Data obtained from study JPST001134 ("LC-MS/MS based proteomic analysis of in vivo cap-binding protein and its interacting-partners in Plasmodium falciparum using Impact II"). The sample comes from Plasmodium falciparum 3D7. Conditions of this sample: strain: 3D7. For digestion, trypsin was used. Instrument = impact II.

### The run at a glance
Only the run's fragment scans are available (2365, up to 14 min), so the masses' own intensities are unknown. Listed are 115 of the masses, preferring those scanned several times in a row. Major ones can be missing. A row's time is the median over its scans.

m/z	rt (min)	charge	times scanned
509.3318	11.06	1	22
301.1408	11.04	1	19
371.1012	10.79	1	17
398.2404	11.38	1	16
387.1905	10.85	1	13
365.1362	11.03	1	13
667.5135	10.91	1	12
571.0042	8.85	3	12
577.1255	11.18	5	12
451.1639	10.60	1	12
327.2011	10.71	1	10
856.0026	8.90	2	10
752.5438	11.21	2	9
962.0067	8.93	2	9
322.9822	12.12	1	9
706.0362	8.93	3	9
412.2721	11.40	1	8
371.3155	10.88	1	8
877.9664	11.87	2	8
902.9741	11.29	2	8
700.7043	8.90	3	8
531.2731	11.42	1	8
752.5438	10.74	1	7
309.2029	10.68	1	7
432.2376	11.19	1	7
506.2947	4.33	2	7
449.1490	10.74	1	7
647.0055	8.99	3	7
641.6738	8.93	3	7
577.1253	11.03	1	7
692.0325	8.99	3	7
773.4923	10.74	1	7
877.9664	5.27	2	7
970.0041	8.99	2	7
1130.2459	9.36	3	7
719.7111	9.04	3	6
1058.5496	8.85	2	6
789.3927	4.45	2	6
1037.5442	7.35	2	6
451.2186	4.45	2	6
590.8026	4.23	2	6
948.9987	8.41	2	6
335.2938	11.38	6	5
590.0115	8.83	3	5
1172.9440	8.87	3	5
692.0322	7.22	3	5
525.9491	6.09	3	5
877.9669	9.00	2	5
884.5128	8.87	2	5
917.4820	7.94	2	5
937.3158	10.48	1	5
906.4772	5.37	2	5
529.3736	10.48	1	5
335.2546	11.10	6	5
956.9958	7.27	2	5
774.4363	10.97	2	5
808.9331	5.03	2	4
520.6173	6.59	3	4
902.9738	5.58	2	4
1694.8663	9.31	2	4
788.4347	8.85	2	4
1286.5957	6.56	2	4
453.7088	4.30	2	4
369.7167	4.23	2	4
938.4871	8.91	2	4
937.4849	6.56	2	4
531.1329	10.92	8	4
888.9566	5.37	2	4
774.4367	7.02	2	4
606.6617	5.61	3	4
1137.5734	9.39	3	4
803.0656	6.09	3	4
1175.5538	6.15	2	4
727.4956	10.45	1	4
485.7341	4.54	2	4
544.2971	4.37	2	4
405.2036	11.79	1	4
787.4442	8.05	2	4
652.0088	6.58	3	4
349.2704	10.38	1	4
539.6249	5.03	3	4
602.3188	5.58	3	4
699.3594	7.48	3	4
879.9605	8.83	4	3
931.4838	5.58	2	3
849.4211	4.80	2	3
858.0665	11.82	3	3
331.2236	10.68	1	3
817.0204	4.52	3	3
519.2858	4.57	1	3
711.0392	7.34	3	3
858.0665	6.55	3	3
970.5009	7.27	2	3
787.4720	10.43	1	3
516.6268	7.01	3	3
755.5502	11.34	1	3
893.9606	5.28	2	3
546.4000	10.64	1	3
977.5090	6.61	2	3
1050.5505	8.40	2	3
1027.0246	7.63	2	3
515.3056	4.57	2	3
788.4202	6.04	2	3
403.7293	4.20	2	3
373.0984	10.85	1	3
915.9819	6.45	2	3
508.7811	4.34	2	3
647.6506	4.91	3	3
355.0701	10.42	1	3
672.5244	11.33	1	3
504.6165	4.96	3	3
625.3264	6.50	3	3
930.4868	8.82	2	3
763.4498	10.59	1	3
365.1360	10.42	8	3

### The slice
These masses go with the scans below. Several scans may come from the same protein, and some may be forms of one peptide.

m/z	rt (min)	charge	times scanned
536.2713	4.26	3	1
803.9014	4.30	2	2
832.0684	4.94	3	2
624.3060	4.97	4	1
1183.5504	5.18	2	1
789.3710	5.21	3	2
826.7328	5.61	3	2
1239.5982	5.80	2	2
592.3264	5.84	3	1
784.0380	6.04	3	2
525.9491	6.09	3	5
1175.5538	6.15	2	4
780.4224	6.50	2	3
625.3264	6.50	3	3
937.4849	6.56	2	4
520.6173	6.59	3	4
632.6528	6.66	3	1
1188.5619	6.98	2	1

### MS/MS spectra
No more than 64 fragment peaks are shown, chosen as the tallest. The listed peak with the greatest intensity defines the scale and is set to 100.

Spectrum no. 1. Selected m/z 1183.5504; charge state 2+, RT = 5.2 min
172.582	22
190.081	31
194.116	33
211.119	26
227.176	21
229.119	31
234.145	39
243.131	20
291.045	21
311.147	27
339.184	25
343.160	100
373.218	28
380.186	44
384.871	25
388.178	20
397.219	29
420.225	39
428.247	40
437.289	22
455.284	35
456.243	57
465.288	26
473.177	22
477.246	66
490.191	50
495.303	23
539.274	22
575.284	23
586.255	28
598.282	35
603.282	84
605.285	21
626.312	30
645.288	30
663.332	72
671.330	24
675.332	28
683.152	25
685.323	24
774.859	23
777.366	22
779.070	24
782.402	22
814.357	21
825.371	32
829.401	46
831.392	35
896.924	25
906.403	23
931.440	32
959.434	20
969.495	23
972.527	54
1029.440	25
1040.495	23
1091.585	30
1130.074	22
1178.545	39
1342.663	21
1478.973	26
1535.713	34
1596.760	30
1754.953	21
Ranking:
#1 IDNLM(+15.99)VEELDGSKNEWGWSK (prob. 0.99)
Protein: Enolase (ENO, Q8IJN7)
Fragment assignments:
229.119 → b2
234.145 → y2
343.160 → b3
420.225 → y3
428.247 → a4
456.243 → b4
477.246 → y4
575.284 → a5
586.255 → b5-17
603.282 → b5
663.332 → y5
685.323 → b6-17
814.357 → b7-17
831.392 → b7
906.403 → y7
1178.545 → y10
1535.713 → y13

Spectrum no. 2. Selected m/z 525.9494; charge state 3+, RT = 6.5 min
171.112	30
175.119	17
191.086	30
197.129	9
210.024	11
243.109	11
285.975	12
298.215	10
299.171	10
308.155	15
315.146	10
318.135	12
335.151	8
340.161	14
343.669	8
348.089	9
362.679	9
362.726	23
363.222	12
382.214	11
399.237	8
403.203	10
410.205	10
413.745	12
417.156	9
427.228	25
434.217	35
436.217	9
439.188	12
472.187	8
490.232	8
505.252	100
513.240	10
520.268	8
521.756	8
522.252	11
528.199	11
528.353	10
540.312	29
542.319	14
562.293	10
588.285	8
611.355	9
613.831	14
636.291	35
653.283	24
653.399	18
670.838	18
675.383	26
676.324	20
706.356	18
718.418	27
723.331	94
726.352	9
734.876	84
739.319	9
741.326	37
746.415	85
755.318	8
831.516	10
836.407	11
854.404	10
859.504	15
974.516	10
Ranking:
#1 LGANAILAISM(+15.99)AVC(+57.02)R (prob. 0.99)
Protein: Enolase (ENO, Q8IJN7)
Fragment assignments:
171.112 → b2
175.119 → y1
243.109 → GAN internal
299.171 → NAI internal
318.135 → y5-17^2+
335.151 → y2
410.205 → b5-17
427.228 → b5
434.217 → y3
505.252 → y4
520.268 → precursor-17^3+
540.312 → b6
588.285 → y5-64
653.399 → b7
739.319 → y6

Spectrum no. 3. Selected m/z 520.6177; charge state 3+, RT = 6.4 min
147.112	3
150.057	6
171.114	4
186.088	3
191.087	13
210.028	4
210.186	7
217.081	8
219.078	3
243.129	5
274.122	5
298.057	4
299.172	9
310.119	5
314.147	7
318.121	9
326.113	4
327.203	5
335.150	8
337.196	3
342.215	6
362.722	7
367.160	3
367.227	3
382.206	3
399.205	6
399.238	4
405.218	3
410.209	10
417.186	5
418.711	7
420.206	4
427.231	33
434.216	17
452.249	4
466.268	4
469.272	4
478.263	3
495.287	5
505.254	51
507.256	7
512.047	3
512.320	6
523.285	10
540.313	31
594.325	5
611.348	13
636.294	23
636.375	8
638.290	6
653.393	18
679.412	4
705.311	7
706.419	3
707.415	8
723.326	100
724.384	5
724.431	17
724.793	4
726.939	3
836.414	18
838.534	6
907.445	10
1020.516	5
Against scan 2, the neutral mass is about 16.00 Da lighter. The peaks in common include scan 2's b2, b5, b6, b7, y2, y3 and y4. Moved by the same mass: scan 2's y6 to 723.326.
Ranking:
#1 LGANAILAISMAVC(+57.02)R (prob. 0.99)
Protein: Enolase (ENO, Q8IJN7)
Fragment assignments:
171.114 → b2
186.088 → AN internal
219.078 → SM internal
299.172 → NAI internal
314.147 → GANA internal
318.121 → y2-17
335.150 → y2
410.209 → b5-17
417.186 → y3-17
418.711 → y7^2+
427.231 → b5
434.216 → y3
505.254 → y4
512.320 → a6
523.285 → b6-17
540.313 → b6
594.325 → y11-17^2+
636.294 → y5
636.375 → b7-17
653.393 → b7
705.311 → y6-18
706.419 → b8-18
707.415 → b8-17
723.326 → y6
724.431 → b8
836.414 → y7
907.445 → y8
1020.516 → y9

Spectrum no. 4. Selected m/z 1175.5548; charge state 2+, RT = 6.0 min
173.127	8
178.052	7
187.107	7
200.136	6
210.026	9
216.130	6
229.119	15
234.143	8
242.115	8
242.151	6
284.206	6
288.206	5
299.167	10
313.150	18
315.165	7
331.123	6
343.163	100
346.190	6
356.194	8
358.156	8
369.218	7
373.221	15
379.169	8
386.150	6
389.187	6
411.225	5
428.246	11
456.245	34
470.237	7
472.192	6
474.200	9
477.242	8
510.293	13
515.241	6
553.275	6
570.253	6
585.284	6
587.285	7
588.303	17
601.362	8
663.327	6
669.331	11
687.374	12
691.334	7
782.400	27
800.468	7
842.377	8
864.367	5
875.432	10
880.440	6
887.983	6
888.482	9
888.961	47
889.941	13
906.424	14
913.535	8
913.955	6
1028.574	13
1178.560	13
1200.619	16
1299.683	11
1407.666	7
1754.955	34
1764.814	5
Against scan 1, the neutral mass is about 15.99 Da lighter. Shared peaks include scan 1's b2, b3, b4, y2, y4, y5, y7 and y10. Shifted by that mass: that scan's b5 to 587.285.
Ranking:
#1 IDNLMVEELDGSKNEWGWSK (prob. 0.90)
Protein: Enolase (ENO, Q8IJN7)
Fragment assignments:
216.130 → y2-18
229.119 → b2
234.143 → y2
315.165 → a3
343.163 → b3
456.245 → b4
474.200 → DNLM internal
477.242 → y4
570.253 → b5-17
587.285 → b5
663.327 → y5
669.331 → b6-17
906.424 → y7
1178.560 → y10

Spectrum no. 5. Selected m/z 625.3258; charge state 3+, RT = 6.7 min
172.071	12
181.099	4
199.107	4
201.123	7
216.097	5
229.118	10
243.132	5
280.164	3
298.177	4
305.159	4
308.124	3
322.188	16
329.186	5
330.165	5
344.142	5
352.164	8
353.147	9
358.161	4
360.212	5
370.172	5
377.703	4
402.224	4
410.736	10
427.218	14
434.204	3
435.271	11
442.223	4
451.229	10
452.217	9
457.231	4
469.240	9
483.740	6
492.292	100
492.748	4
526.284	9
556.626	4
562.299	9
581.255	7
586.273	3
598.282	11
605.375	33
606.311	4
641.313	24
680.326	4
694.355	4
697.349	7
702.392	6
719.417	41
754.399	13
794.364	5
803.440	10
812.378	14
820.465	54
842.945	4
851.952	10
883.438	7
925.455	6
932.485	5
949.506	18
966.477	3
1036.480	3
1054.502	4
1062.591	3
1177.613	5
Ranking:
#1 GNPTVEVDLETNLGIFR (prob. 0.99)
Protein: Enolase (ENO, Q8IJN7)
Fragment assignments:
172.071 → b2
199.107 → PT internal
201.123 → TV internal
216.097 → TN internal
229.118 → VE internal
243.132 → LE internal
280.164 → PTV-18 internal
298.177 → PTV internal
305.159 → y2-17
322.188 → y2
330.165 → TVE internal
344.142 → EVD internal
352.164 → b4-18
353.147 → b4-17
358.161 → DLE internal
360.212 → y6^2+
370.172 → b4
402.224 → y7-17^2+
410.736 → y7^2+
427.218 → PTVE internal
435.271 → y3
451.229 → b5-18
452.217 → b5-17
457.231 → EVDL internal
469.240 → b5
492.292 → y4
526.284 → PTVEV internal
581.255 → b6-17
598.282 → b6
605.375 → y5
641.313 → PTVEVD internal
680.326 → b7-17
694.355 → y12-18^2+
697.349 → b7
702.392 → y6-17
719.417 → y6
794.364 → b8-18
812.378 → b8
820.465 → y7
842.945 → y15-18^2+
851.952 → y15^2+
925.455 → b9
932.485 → y8-17
949.506 → y8
1054.502 → b10
1062.591 → y9
1177.613 → y10

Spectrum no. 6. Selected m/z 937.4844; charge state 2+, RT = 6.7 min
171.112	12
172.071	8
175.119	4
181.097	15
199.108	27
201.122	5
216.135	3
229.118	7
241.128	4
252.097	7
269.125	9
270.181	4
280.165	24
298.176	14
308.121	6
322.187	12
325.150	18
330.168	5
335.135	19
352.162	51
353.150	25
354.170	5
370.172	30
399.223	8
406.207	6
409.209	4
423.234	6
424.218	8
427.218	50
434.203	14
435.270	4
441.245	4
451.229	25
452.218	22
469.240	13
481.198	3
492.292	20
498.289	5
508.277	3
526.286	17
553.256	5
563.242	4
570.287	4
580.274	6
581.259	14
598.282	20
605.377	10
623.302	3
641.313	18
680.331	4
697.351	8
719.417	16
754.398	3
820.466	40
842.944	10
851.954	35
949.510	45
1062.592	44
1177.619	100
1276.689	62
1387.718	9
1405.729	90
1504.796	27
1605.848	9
Same neutral mass as scan 5, in a different charge state and at about the same time. Recurring here: that scan's y4, y5, y6, y7, y8, y9, y10 and y15^2+.
Ranking:
#1 GNPTVEVDLETNLGIFR (prob. 0.99)
Protein: Enolase (ENO, Q8IJN7)
Fragment assignments:
171.112 → LG internal
172.071 → b2
175.119 → y1
181.097 → PT-18 internal
199.108 → PT internal
201.122 → TV internal
229.118 → VE internal
241.128 → a3
252.097 → b3-17
269.125 → b3
280.165 → PTV-18 internal
298.176 → PTV internal
322.187 → y2
352.162 → b4-18
370.172 → b4
427.218 → PTVE internal
435.270 → y3
441.245 → a5
451.229 → b5-18
452.218 → b5-17
469.240 → b5
492.292 → y4
526.286 → PTVEV internal
570.287 → a6
580.274 → b6-18
581.259 → b6-17
598.282 → b6
605.377 → y5
641.313 → PTVEVD internal
697.351 → b7
719.417 → y6
820.466 → y7
842.944 → y15-18^2+
851.954 → y15^2+
949.510 → y8
1062.592 → y9
1177.619 → y10
1276.689 → y11
1387.718 → y12-18
1405.729 → y12
1504.796 → y13
1605.848 → y14

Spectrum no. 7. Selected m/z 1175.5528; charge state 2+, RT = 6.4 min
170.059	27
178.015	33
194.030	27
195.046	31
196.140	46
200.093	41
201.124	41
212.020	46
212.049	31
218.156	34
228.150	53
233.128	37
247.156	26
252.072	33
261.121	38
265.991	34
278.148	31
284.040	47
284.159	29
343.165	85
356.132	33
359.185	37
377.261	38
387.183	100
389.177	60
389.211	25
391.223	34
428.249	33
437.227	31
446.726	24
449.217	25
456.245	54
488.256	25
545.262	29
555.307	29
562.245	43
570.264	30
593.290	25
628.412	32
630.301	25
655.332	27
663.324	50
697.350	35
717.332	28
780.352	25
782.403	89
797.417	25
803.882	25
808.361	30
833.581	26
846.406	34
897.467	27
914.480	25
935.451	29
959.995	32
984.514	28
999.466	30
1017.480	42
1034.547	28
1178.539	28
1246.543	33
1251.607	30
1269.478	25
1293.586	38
Same precursor as scan 4 and at about the same time. The peaks in common include that scan's b3, b4 and y5.
Ranking:
#1 IDNLMVEELDGSKNEWGWSK (prob. 0.90)
Protein: Enolase (ENO, Q8IJN7)
Fragment assignments:
201.124 → a2
343.165 → b3
428.249 → a4
456.245 → b4
570.264 → b5-17
663.324 → y5
1017.480 → y8-17
1293.586 → y11

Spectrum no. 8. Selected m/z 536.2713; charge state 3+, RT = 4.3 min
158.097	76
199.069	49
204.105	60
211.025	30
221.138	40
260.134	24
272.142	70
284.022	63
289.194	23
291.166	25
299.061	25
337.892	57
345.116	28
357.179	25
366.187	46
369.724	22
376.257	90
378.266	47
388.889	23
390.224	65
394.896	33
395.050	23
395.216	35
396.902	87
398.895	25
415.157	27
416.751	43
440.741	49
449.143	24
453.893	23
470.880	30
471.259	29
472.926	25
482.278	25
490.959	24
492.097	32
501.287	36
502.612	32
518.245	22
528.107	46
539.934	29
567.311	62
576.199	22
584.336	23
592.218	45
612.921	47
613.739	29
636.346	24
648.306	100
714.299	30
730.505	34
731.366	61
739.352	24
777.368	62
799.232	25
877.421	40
Ranking:
#1 KIDNLM(+15.99)VEELDGSK (prob. 0.90)
Protein: Enolase (ENO, Q8IJN7)
Fragment assignments:
291.166 → y3
366.187 → b6^2+
471.259 → b4
567.311 → b5-17
584.336 → b5
731.366 → b6
777.368 → y7

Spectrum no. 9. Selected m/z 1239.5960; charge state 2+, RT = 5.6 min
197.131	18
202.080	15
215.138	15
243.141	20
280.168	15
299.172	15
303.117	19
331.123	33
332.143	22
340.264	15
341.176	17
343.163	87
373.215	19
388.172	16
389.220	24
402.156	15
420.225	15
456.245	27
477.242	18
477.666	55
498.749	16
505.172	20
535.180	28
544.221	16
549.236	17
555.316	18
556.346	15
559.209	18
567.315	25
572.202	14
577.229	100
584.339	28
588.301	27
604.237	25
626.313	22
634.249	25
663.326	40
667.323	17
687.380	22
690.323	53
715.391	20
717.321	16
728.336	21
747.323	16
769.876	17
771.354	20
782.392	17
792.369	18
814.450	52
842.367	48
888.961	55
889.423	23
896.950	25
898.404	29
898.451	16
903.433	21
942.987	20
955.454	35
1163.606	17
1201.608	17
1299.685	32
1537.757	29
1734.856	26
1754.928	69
Against scan 4, the neutral mass is about 128.08 Da heavier. The peaks in common include scan 4's y4 and y5. Shifted by that mass: that scan's b4 to 584.339 (b5 here).
Ranking:
#1 KIDNLMVEELDGSKNEWGWSK (prob. 0.90)
Protein: Enolase (ENO, Q8IJN7)
Fragment assignments:
420.225 → y3
477.242 → y4
556.346 → a5
567.315 → b5-17
584.339 → b5
663.326 → y5
792.369 → y6
814.450 → b7

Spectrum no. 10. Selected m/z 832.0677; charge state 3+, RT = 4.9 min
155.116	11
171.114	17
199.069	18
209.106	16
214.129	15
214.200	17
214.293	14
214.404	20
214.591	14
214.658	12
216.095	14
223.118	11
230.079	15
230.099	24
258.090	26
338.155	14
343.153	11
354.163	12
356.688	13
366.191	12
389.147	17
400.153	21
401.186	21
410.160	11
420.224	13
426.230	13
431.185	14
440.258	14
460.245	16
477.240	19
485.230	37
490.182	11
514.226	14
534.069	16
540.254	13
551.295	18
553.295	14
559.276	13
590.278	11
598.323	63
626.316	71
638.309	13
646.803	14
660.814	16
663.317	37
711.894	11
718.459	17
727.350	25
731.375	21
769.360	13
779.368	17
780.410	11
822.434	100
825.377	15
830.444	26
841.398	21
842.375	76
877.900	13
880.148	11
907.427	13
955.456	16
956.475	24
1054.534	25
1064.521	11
Compared with scan 9, the neutral mass is about 16.00 Da heavier. Recurring here: that scan's y3, y4 and y5. Moved by the same mass: that scan's b7 to 830.444.
Ranking:
#1 KIDNLM(+15.99)VEELDGSKNEWGWSK (prob. 0.90)
Protein: Enolase (ENO, Q8IJN7)
Fragment assignments:
366.191 → b6^2+
420.224 → y3
477.240 → y4
663.317 → y5
731.375 → b6
830.444 → b7
907.427 → b16-18^2+

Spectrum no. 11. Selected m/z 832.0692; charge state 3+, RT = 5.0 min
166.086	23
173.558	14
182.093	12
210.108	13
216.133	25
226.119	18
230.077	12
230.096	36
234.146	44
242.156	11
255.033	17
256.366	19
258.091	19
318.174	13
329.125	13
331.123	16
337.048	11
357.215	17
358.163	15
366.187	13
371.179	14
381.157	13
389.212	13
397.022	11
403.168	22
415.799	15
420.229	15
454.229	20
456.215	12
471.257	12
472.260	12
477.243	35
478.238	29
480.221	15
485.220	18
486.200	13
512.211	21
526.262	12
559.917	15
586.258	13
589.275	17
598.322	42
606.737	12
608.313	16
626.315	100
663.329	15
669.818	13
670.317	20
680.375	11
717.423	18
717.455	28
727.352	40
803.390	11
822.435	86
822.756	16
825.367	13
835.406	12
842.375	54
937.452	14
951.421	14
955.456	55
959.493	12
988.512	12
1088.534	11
The same precursor as scan 10 and at about the same time. Shared peaks include scan 10's y3, y4 and y5.
Ranking:
#1 KIDNLM(+15.99)VEELDGSKNEWGWSK (prob. 0.90)
Protein: Enolase (ENO, Q8IJN7)
Fragment assignments:
216.133 → y2-18
234.146 → y2
357.215 → b3
420.229 → y3
454.229 → b4-17
471.257 → b4
477.243 → y4
663.329 → y5
959.493 → b8
1088.534 → b9

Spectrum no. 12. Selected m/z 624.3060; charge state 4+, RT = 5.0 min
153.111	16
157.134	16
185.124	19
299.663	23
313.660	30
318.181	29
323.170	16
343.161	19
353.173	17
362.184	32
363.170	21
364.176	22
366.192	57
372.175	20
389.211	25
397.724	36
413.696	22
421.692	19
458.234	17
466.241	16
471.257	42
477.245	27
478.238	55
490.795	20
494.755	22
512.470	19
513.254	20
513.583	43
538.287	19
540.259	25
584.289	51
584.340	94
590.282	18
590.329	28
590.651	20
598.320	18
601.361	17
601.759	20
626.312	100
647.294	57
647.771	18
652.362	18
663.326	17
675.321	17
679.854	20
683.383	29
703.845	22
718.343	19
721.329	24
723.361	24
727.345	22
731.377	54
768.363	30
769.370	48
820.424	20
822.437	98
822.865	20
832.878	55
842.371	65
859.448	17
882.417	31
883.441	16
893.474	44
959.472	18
The same neutral mass as scan 11, in a different charge state and at about the same time. The peaks in common include scan 11's b4, y4 and y5.
Ranking:
#1 KIDNLM(+15.99)VEELDGSKNEWGWSK (prob. 0.90)
Protein: Enolase (ENO, Q8IJN7)
Fragment assignments:
343.161 → IDN internal
366.192 → b6^2+
372.175 → EEL internal
471.257 → b4
477.245 → y4
584.340 → b5
647.294 → y11^2+
663.326 → y5
675.321 → y17^3+
703.845 → y12^2+
731.377 → b6
768.363 → y13^2+
832.878 → y14^2+
882.417 → y15^2+

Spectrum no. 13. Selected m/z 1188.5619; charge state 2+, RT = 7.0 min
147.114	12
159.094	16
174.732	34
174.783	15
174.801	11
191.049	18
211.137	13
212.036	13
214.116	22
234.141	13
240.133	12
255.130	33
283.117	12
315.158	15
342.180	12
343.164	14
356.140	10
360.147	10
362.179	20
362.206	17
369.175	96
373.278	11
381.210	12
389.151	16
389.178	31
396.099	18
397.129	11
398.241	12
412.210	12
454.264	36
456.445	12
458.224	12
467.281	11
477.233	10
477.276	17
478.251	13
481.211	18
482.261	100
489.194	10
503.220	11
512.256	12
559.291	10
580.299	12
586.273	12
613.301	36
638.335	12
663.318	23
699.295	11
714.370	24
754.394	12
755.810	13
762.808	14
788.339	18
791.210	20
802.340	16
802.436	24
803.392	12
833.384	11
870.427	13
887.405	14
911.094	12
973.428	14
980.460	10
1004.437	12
Ranking:
#1 (+26.02)-IDNLMVEELDGSKNEWGWSK (prob. 0.40)
Protein: Enolase (ENO, Q8IJN7), if the peptide is right
Fragment assignments:
147.114 → y1
159.094 → Imm-W
234.141 → y2
255.130 → b2
369.175 → b3
454.264 → a4
477.233 → y4
482.261 → b4
613.301 → b5
663.318 → y5

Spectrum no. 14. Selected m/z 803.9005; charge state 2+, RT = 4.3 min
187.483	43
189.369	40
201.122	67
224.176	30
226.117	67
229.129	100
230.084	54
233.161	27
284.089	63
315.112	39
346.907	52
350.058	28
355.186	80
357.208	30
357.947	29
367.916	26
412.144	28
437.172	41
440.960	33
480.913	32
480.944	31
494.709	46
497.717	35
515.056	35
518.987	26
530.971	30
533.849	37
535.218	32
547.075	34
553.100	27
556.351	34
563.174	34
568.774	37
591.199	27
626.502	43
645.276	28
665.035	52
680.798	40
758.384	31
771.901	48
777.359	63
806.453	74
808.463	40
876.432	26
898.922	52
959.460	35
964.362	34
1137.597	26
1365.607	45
Ranking:
#1 KIDNLM(+15.99)VEELDGSK (prob. 0.90)
Protein: Enolase (ENO, Q8IJN7)
Fragment assignments:
224.176 → b2-18
357.208 → b3
568.774 → y10^2+
771.901 → precursor-64^2+
777.359 → y7
876.432 → y8
959.460 → b8
1365.607 → y12

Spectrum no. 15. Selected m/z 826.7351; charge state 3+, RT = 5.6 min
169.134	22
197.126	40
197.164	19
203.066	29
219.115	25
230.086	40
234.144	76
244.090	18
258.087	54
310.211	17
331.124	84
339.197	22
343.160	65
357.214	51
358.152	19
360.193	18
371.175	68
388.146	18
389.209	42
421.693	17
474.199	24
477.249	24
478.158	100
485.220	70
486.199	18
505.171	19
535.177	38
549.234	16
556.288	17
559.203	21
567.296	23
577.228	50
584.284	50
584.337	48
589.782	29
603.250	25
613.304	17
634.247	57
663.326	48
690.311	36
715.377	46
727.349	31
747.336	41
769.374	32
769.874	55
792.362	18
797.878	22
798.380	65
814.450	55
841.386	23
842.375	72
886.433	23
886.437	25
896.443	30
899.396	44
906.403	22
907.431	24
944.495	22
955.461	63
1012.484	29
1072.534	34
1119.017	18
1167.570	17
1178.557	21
Same neutral mass as scan 9, in a different charge state and at about the same time. Shared peaks include scan 9's b5, b7, y4, y5 and y6.
Ranking:
#1 KIDNLMVEELDGSKNEWGWSK (prob. 0.99)
Protein: Enolase (ENO, Q8IJN7)
Fragment assignments:
234.144 → y2
339.197 → b3-18
343.160 → IDN internal
357.214 → b3
474.199 → DNLM internal
477.249 → y4
584.337 → b5
589.782 → y10^2+
663.326 → y5
715.377 → b6
792.362 → y6
814.450 → b7
906.403 → y7
1072.534 → b9
1119.017 → y19^2+
1178.557 → y10

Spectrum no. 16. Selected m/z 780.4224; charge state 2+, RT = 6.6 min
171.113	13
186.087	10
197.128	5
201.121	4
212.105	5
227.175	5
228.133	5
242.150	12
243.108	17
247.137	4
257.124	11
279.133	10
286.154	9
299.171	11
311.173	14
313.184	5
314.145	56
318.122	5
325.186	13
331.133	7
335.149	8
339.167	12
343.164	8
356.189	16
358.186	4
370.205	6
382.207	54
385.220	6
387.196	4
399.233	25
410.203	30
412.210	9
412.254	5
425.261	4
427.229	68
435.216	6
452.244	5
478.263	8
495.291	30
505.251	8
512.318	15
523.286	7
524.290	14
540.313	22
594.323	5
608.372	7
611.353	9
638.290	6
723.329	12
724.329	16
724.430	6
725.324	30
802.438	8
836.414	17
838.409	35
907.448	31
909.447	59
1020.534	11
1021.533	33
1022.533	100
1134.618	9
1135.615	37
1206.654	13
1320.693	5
Same neutral mass as scan 3, in a different charge state and at about the same time. Recurring here: that scan's b6, b8, y2, y4, y6, y7, y8 and y9.
Ranking:
#1 LGANAILAISMAVC(+57.02)R (prob. 0.99)
Protein: Enolase (ENO, Q8IJN7)
Fragment assignments:
171.113 → b2
242.150 → b3
243.108 → GAN internal
257.124 → ANA internal
299.171 → NAI internal
314.145 → GANA internal
318.122 → y2-17
335.149 → y2
339.167 → b4-17
356.189 → b4
370.205 → ANAI internal
399.233 → a5
410.203 → b5-17
412.254 → NAIL internal
427.229 → b5
505.251 → y4
512.318 → a6
523.286 → b6-17
540.313 → b6
594.323 → y11-17^2+
723.329 → y6
724.430 → b8
836.414 → y7
907.448 → y8
1020.534 → y9

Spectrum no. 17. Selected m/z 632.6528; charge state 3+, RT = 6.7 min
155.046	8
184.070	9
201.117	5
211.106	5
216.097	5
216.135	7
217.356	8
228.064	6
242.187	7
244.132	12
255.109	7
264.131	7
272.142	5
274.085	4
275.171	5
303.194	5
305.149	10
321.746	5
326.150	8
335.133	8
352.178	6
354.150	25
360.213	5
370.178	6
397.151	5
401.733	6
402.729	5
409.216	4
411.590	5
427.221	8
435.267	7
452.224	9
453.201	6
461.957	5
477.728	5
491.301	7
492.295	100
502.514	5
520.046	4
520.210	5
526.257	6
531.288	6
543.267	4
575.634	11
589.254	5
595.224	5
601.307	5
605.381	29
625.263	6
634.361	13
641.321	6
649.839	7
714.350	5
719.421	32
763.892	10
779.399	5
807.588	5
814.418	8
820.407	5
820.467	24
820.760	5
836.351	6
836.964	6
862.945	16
Against scan 5, this peptide measures about 21.98 Da heavier. The peaks in common include scan 5's b4, y3, y4, y5, y6, y6^2+ and y7. Moved by the same mass, divided by the ion's charge: that scan's y15^2+ to 862.945.
Ranking:
#1 GNPTVEVDLETNLGIFR and a sodium ion in place of a proton (+21.982 Da), position not fixed by the fragments (prob. 0.90)
Protein: Enolase (ENO, Q8IJN7)
Fragment assignments:
155.046 → b2-17
216.097 → TN internal
303.194 → y5^2+
360.213 → y6^2+
370.178 → b4
401.733 → y7-18^2+
427.221 → PTVE internal
435.267 → y3
492.295 → y4
575.634 → y15^3+
605.381 → y5
641.321 → y11-17^2+
649.839 → y11^2+
714.350 → y12^2+
719.421 → y6
763.892 → y13^2+
814.418 → y14^2+
820.467 → y7
862.945 → y15^2+

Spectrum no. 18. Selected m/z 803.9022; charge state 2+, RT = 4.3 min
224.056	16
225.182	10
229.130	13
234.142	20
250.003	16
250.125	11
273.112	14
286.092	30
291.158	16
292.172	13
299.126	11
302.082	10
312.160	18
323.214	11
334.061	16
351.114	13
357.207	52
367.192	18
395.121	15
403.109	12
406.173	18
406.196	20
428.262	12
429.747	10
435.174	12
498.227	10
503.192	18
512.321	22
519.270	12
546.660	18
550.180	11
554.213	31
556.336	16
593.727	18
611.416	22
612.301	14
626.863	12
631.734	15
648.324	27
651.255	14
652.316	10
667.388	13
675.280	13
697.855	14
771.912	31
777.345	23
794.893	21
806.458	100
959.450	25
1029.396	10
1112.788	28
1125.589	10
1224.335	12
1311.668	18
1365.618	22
The same precursor as scan 14 and at about the same time. The peaks in common include that scan's b3, y7 and y12.
Ranking:
#1 KIDNLM(+15.99)VEELDGSK (prob. 0.90)
Protein: Enolase (ENO, Q8IJN7)
Fragment assignments:
234.142 → y2
357.207 → b3
406.196 → y4
519.270 → y5
648.324 → y6
777.345 → y7
794.893 → precursor-18^2+
1365.618 → y12

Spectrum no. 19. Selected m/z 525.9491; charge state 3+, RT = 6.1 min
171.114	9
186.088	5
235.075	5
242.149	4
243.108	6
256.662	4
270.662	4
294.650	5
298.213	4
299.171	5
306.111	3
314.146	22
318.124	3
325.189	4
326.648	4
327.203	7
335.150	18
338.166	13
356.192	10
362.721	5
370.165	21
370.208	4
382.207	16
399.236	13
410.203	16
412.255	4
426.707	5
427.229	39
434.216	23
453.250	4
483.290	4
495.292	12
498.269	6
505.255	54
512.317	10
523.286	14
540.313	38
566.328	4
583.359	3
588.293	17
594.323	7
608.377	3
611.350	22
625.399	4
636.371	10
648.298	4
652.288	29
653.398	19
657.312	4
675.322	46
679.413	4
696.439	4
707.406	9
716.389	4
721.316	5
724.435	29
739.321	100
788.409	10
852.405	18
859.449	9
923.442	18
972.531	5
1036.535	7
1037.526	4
The same precursor as scan 2 and at about the same time. Shared peaks include that scan's b2, b5, b6, b7, y2, y3, y4 and y6.
Ranking:
#1 LGANAILAISM(+15.99)AVC(+57.02)R (prob. 0.99)
Protein: Enolase (ENO, Q8IJN7)
Fragment assignments:
171.114 → b2
186.088 → AN internal
235.075 → SM(+15.99) internal
242.149 → b3
243.108 → GAN internal
294.650 → y5-64^2+
298.213 → AIL internal
299.171 → NAI internal
306.111 → SM(+15.99)A internal
314.146 → GANA internal
318.124 → y2-17
326.648 → y5^2+
335.150 → y2
338.166 → y6-64^2+
356.192 → b4
370.165 → y6^2+
370.208 → ANAI internal
399.236 → a5
410.203 → b5-17
412.255 → NAIL internal
426.707 → y7^2+
427.229 → b5
434.216 → y3
505.255 → y4
512.317 → a6
523.286 → b6-17
540.313 → b6
588.293 → y5-64
625.399 → a7
636.371 → b7-17
652.288 → y5
653.398 → b7
675.322 → y6-64
696.439 → a8
707.406 → b8-17
721.316 → y6-18
724.435 → b8
739.321 → y6
788.409 → y7-64
852.405 → y7
859.449 → y8-64
923.442 → y8
972.531 → y9-64
1036.535 → y9

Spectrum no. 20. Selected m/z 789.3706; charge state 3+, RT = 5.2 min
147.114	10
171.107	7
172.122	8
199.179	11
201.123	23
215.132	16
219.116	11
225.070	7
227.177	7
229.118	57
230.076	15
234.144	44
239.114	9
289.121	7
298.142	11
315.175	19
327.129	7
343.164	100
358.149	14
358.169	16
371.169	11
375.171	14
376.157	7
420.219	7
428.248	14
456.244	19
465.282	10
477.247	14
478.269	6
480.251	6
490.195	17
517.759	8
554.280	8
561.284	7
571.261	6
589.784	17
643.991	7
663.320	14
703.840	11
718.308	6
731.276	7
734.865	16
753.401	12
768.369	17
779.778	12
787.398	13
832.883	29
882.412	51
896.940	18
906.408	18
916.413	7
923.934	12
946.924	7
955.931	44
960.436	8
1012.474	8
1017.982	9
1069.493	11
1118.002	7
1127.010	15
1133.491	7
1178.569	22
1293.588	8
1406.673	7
The same neutral mass as scan 1, in a different charge state and at about the same time. Shared peaks include that scan's b3, b4, y2, y3, y4, y5, y7 and y10.
Ranking:
#1 IDNLM(+15.99)VEELDGSKNEWGWSK (prob. 0.99)
Protein: Enolase (ENO, Q8IJN7)
Fragment assignments:
147.114 → y1
201.123 → a2
229.118 → b2
230.076 → DN internal
234.144 → y2
343.164 → b3
375.171 → NLM(+15.99) internal
376.157 → M(+15.99)VE internal
420.219 → y3
428.248 → a4
456.244 → b4
477.247 → y4
490.195 → DNLM(+15.99) internal
517.759 → y8^2+
561.284 → y9^2+
589.784 → y10^2+
663.320 → y5
703.840 → y12^2+
768.369 → y13^2+
832.883 → y14^2+
882.412 → y15^2+
906.408 → y7
923.934 → y16-64^2+
946.924 → y16-18^2+
955.931 → y16^2+
960.436 → b8
1012.474 → y17^2+
1069.493 → y18^2+
1118.002 → y19-18^2+
1127.010 → y19^2+
1178.569 → y10
1293.588 → y11
1406.673 → y12

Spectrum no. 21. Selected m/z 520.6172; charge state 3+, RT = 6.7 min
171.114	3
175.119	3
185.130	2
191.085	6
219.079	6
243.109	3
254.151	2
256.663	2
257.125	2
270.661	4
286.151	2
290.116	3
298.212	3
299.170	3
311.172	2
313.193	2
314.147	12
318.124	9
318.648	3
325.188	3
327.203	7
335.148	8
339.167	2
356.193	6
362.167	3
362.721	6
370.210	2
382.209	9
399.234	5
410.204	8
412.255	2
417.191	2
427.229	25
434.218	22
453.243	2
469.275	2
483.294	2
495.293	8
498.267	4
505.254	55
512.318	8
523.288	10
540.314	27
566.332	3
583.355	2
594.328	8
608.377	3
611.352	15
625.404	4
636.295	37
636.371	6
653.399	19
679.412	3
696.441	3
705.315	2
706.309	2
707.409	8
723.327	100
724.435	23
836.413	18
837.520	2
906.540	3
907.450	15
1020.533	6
The same neutral mass as scan 16, at another charge and at about the same time. Shared peaks include scan 16's b6, b8, y2, y4, y6, y7, y8 and y9.
Ranking:
#1 LGANAILAISMAVC(+57.02)R (prob. 0.99)
Protein: Enolase (ENO, Q8IJN7)
Fragment assignments:
171.114 → b2
175.119 → y1
185.130 → AI internal
191.085 → SM-28 internal
219.079 → SM internal
243.109 → GAN internal
257.125 → ANA internal
290.116 → SMA internal
298.212 → AIL internal
299.170 → NAI internal
314.147 → GANA internal
318.124 → y2-17
318.648 → y5^2+
335.148 → y2
339.167 → b4-17
356.193 → b4
362.167 → y6^2+
370.210 → ANAI internal
399.234 → a5
410.204 → b5-17
412.255 → NAIL internal
417.191 → y3-17
427.229 → b5
434.218 → y3
505.254 → y4
512.318 → a6
523.288 → b6-17
540.314 → b6
625.404 → a7
636.295 → y5
636.371 → b7-17
653.399 → b7
696.441 → a8
705.315 → y6-18
707.409 → b8-17
723.327 → y6
724.435 → b8
836.413 → y7
837.520 → b9
906.540 → b10-18
907.450 → y8
1020.533 → y9

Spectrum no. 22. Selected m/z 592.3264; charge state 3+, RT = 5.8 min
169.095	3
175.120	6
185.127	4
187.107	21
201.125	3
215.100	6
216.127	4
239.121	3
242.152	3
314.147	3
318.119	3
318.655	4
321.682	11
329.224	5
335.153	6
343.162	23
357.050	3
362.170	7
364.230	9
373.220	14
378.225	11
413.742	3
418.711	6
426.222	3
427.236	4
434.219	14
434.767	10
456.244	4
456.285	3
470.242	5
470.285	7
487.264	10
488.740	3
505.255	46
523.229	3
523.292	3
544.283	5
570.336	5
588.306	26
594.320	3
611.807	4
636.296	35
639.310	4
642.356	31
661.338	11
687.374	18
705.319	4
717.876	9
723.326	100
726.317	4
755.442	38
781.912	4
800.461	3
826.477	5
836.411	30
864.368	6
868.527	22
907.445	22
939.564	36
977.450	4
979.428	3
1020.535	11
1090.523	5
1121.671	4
Compared with scan 3, the neutral mass is about 215.13 Da heavier. The peaks in common include scan 3's y3, y4, y5, y6, y7, y7^2+, y8 and y9. Moved by the same mass: scan 3's b5 to 642.356 (b7 here), b6 to 755.442 (b8 here), b7 to 868.527 (b9 here), b8 to 939.564 (b10 here).
Ranking:
#1 SKLGANAILAISMAVC(+57.02)R (prob. 0.99)
Protein: Enolase (ENO, Q8IJN7)
Fragment assignments:
175.120 → y1
185.127 → AI internal
201.125 → IS internal
242.152 → LGA internal
314.147 → GANA internal
318.119 → y2-17
318.655 → y5^2+
321.682 → b7^2+
329.224 → b3
335.153 → y2
362.170 → y6^2+
378.225 → b8^2+
418.711 → y7^2+
434.219 → y3
434.767 → b9^2+
470.285 → b10^2+
505.255 → y4
570.336 → b12^2+
594.320 → y11-17^2+
636.296 → y5
642.356 → b7
705.319 → y6-18
723.326 → y6
755.442 → b8
836.411 → y7
868.527 → b9
907.445 → y8
939.564 → b10
1020.535 → y9
1121.671 → b12-18

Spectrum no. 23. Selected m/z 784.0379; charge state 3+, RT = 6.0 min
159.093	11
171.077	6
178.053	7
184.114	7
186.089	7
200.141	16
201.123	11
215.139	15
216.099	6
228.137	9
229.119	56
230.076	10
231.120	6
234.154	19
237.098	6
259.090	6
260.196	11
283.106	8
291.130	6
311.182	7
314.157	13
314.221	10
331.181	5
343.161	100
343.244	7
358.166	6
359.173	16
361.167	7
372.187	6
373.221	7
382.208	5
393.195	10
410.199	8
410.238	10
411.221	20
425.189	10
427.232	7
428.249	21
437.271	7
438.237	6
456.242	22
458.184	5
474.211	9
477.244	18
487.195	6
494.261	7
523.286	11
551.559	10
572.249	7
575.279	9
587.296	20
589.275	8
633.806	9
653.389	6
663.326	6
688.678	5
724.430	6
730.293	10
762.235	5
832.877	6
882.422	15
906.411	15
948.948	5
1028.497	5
The same neutral mass as scan 7, in a different charge state and at about the same time. Recurring here: that scan's b3, b4 and y5.
Ranking:
#1 IDNLMVEELDGSKNEWGWSK (prob. 0.90)
Protein: Enolase (ENO, Q8IJN7)
Fragment assignments:
159.093 → Imm-W
201.123 → a2
229.119 → b2
343.161 → b3
359.173 → NLM internal
372.187 → KNE internal
428.249 → a4
438.237 → b4-18
456.242 → b4
477.244 → y4
487.195 → NEWG internal
587.296 → b5
663.326 → y5
832.877 → y14^2+
882.422 → y15^2+
906.411 → y7

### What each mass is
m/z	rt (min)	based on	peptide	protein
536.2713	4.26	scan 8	KIDNLM(+15.99)VEELDGSK	ENO
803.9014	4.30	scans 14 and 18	KIDNLM(+15.99)VEELDGSK	ENO
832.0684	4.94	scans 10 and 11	KIDNLM(+15.99)VEELDGSKNEWGWSK	ENO
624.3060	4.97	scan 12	KIDNLM(+15.99)VEELDGSKNEWGWSK	ENO
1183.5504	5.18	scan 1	IDNLM(+15.99)VEELDGSKNEWGWSK	ENO
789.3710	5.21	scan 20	IDNLM(+15.99)VEELDGSKNEWGWSK	ENO
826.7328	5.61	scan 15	KIDNLMVEELDGSKNEWGWSK	ENO
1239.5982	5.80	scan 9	KIDNLMVEELDGSKNEWGWSK	ENO
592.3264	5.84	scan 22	SKLGANAILAISMAVC(+57.02)R	ENO
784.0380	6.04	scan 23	IDNLMVEELDGSKNEWGWSK	ENO
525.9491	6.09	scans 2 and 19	LGANAILAISM(+15.99)AVC(+57.02)R	ENO
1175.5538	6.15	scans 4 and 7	IDNLMVEELDGSKNEWGWSK	ENO
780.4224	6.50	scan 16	LGANAILAISMAVC(+57.02)R	ENO
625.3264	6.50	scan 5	GNPTVEVDLETNLGIFR	ENO
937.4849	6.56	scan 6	GNPTVEVDLETNLGIFR	ENO
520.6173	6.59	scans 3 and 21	LGANAILAISMAVC(+57.02)R	ENO
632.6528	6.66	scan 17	GNPTVEVDLETNLGIFR with a sodium ion in place of a proton (+21.982 Da); the site is not settled	ENO
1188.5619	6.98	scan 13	(+26.02)-IDNLMVEELDGSKNEWGWSK (only a guess)	ENO, if the peptide is right

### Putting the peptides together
- Scans 1, 2, 3, 4, 5, 6, 7, 8, 9, 10, 11, 12, 14, 15, 16, 17, 18, 19, 20, 21, 22 and 23: 6 peptides of Enolase (ENO, Q8IJN7). These scans cover residues 18-34 and 89-126 of its 446 residues. Scan 13 may belong here too.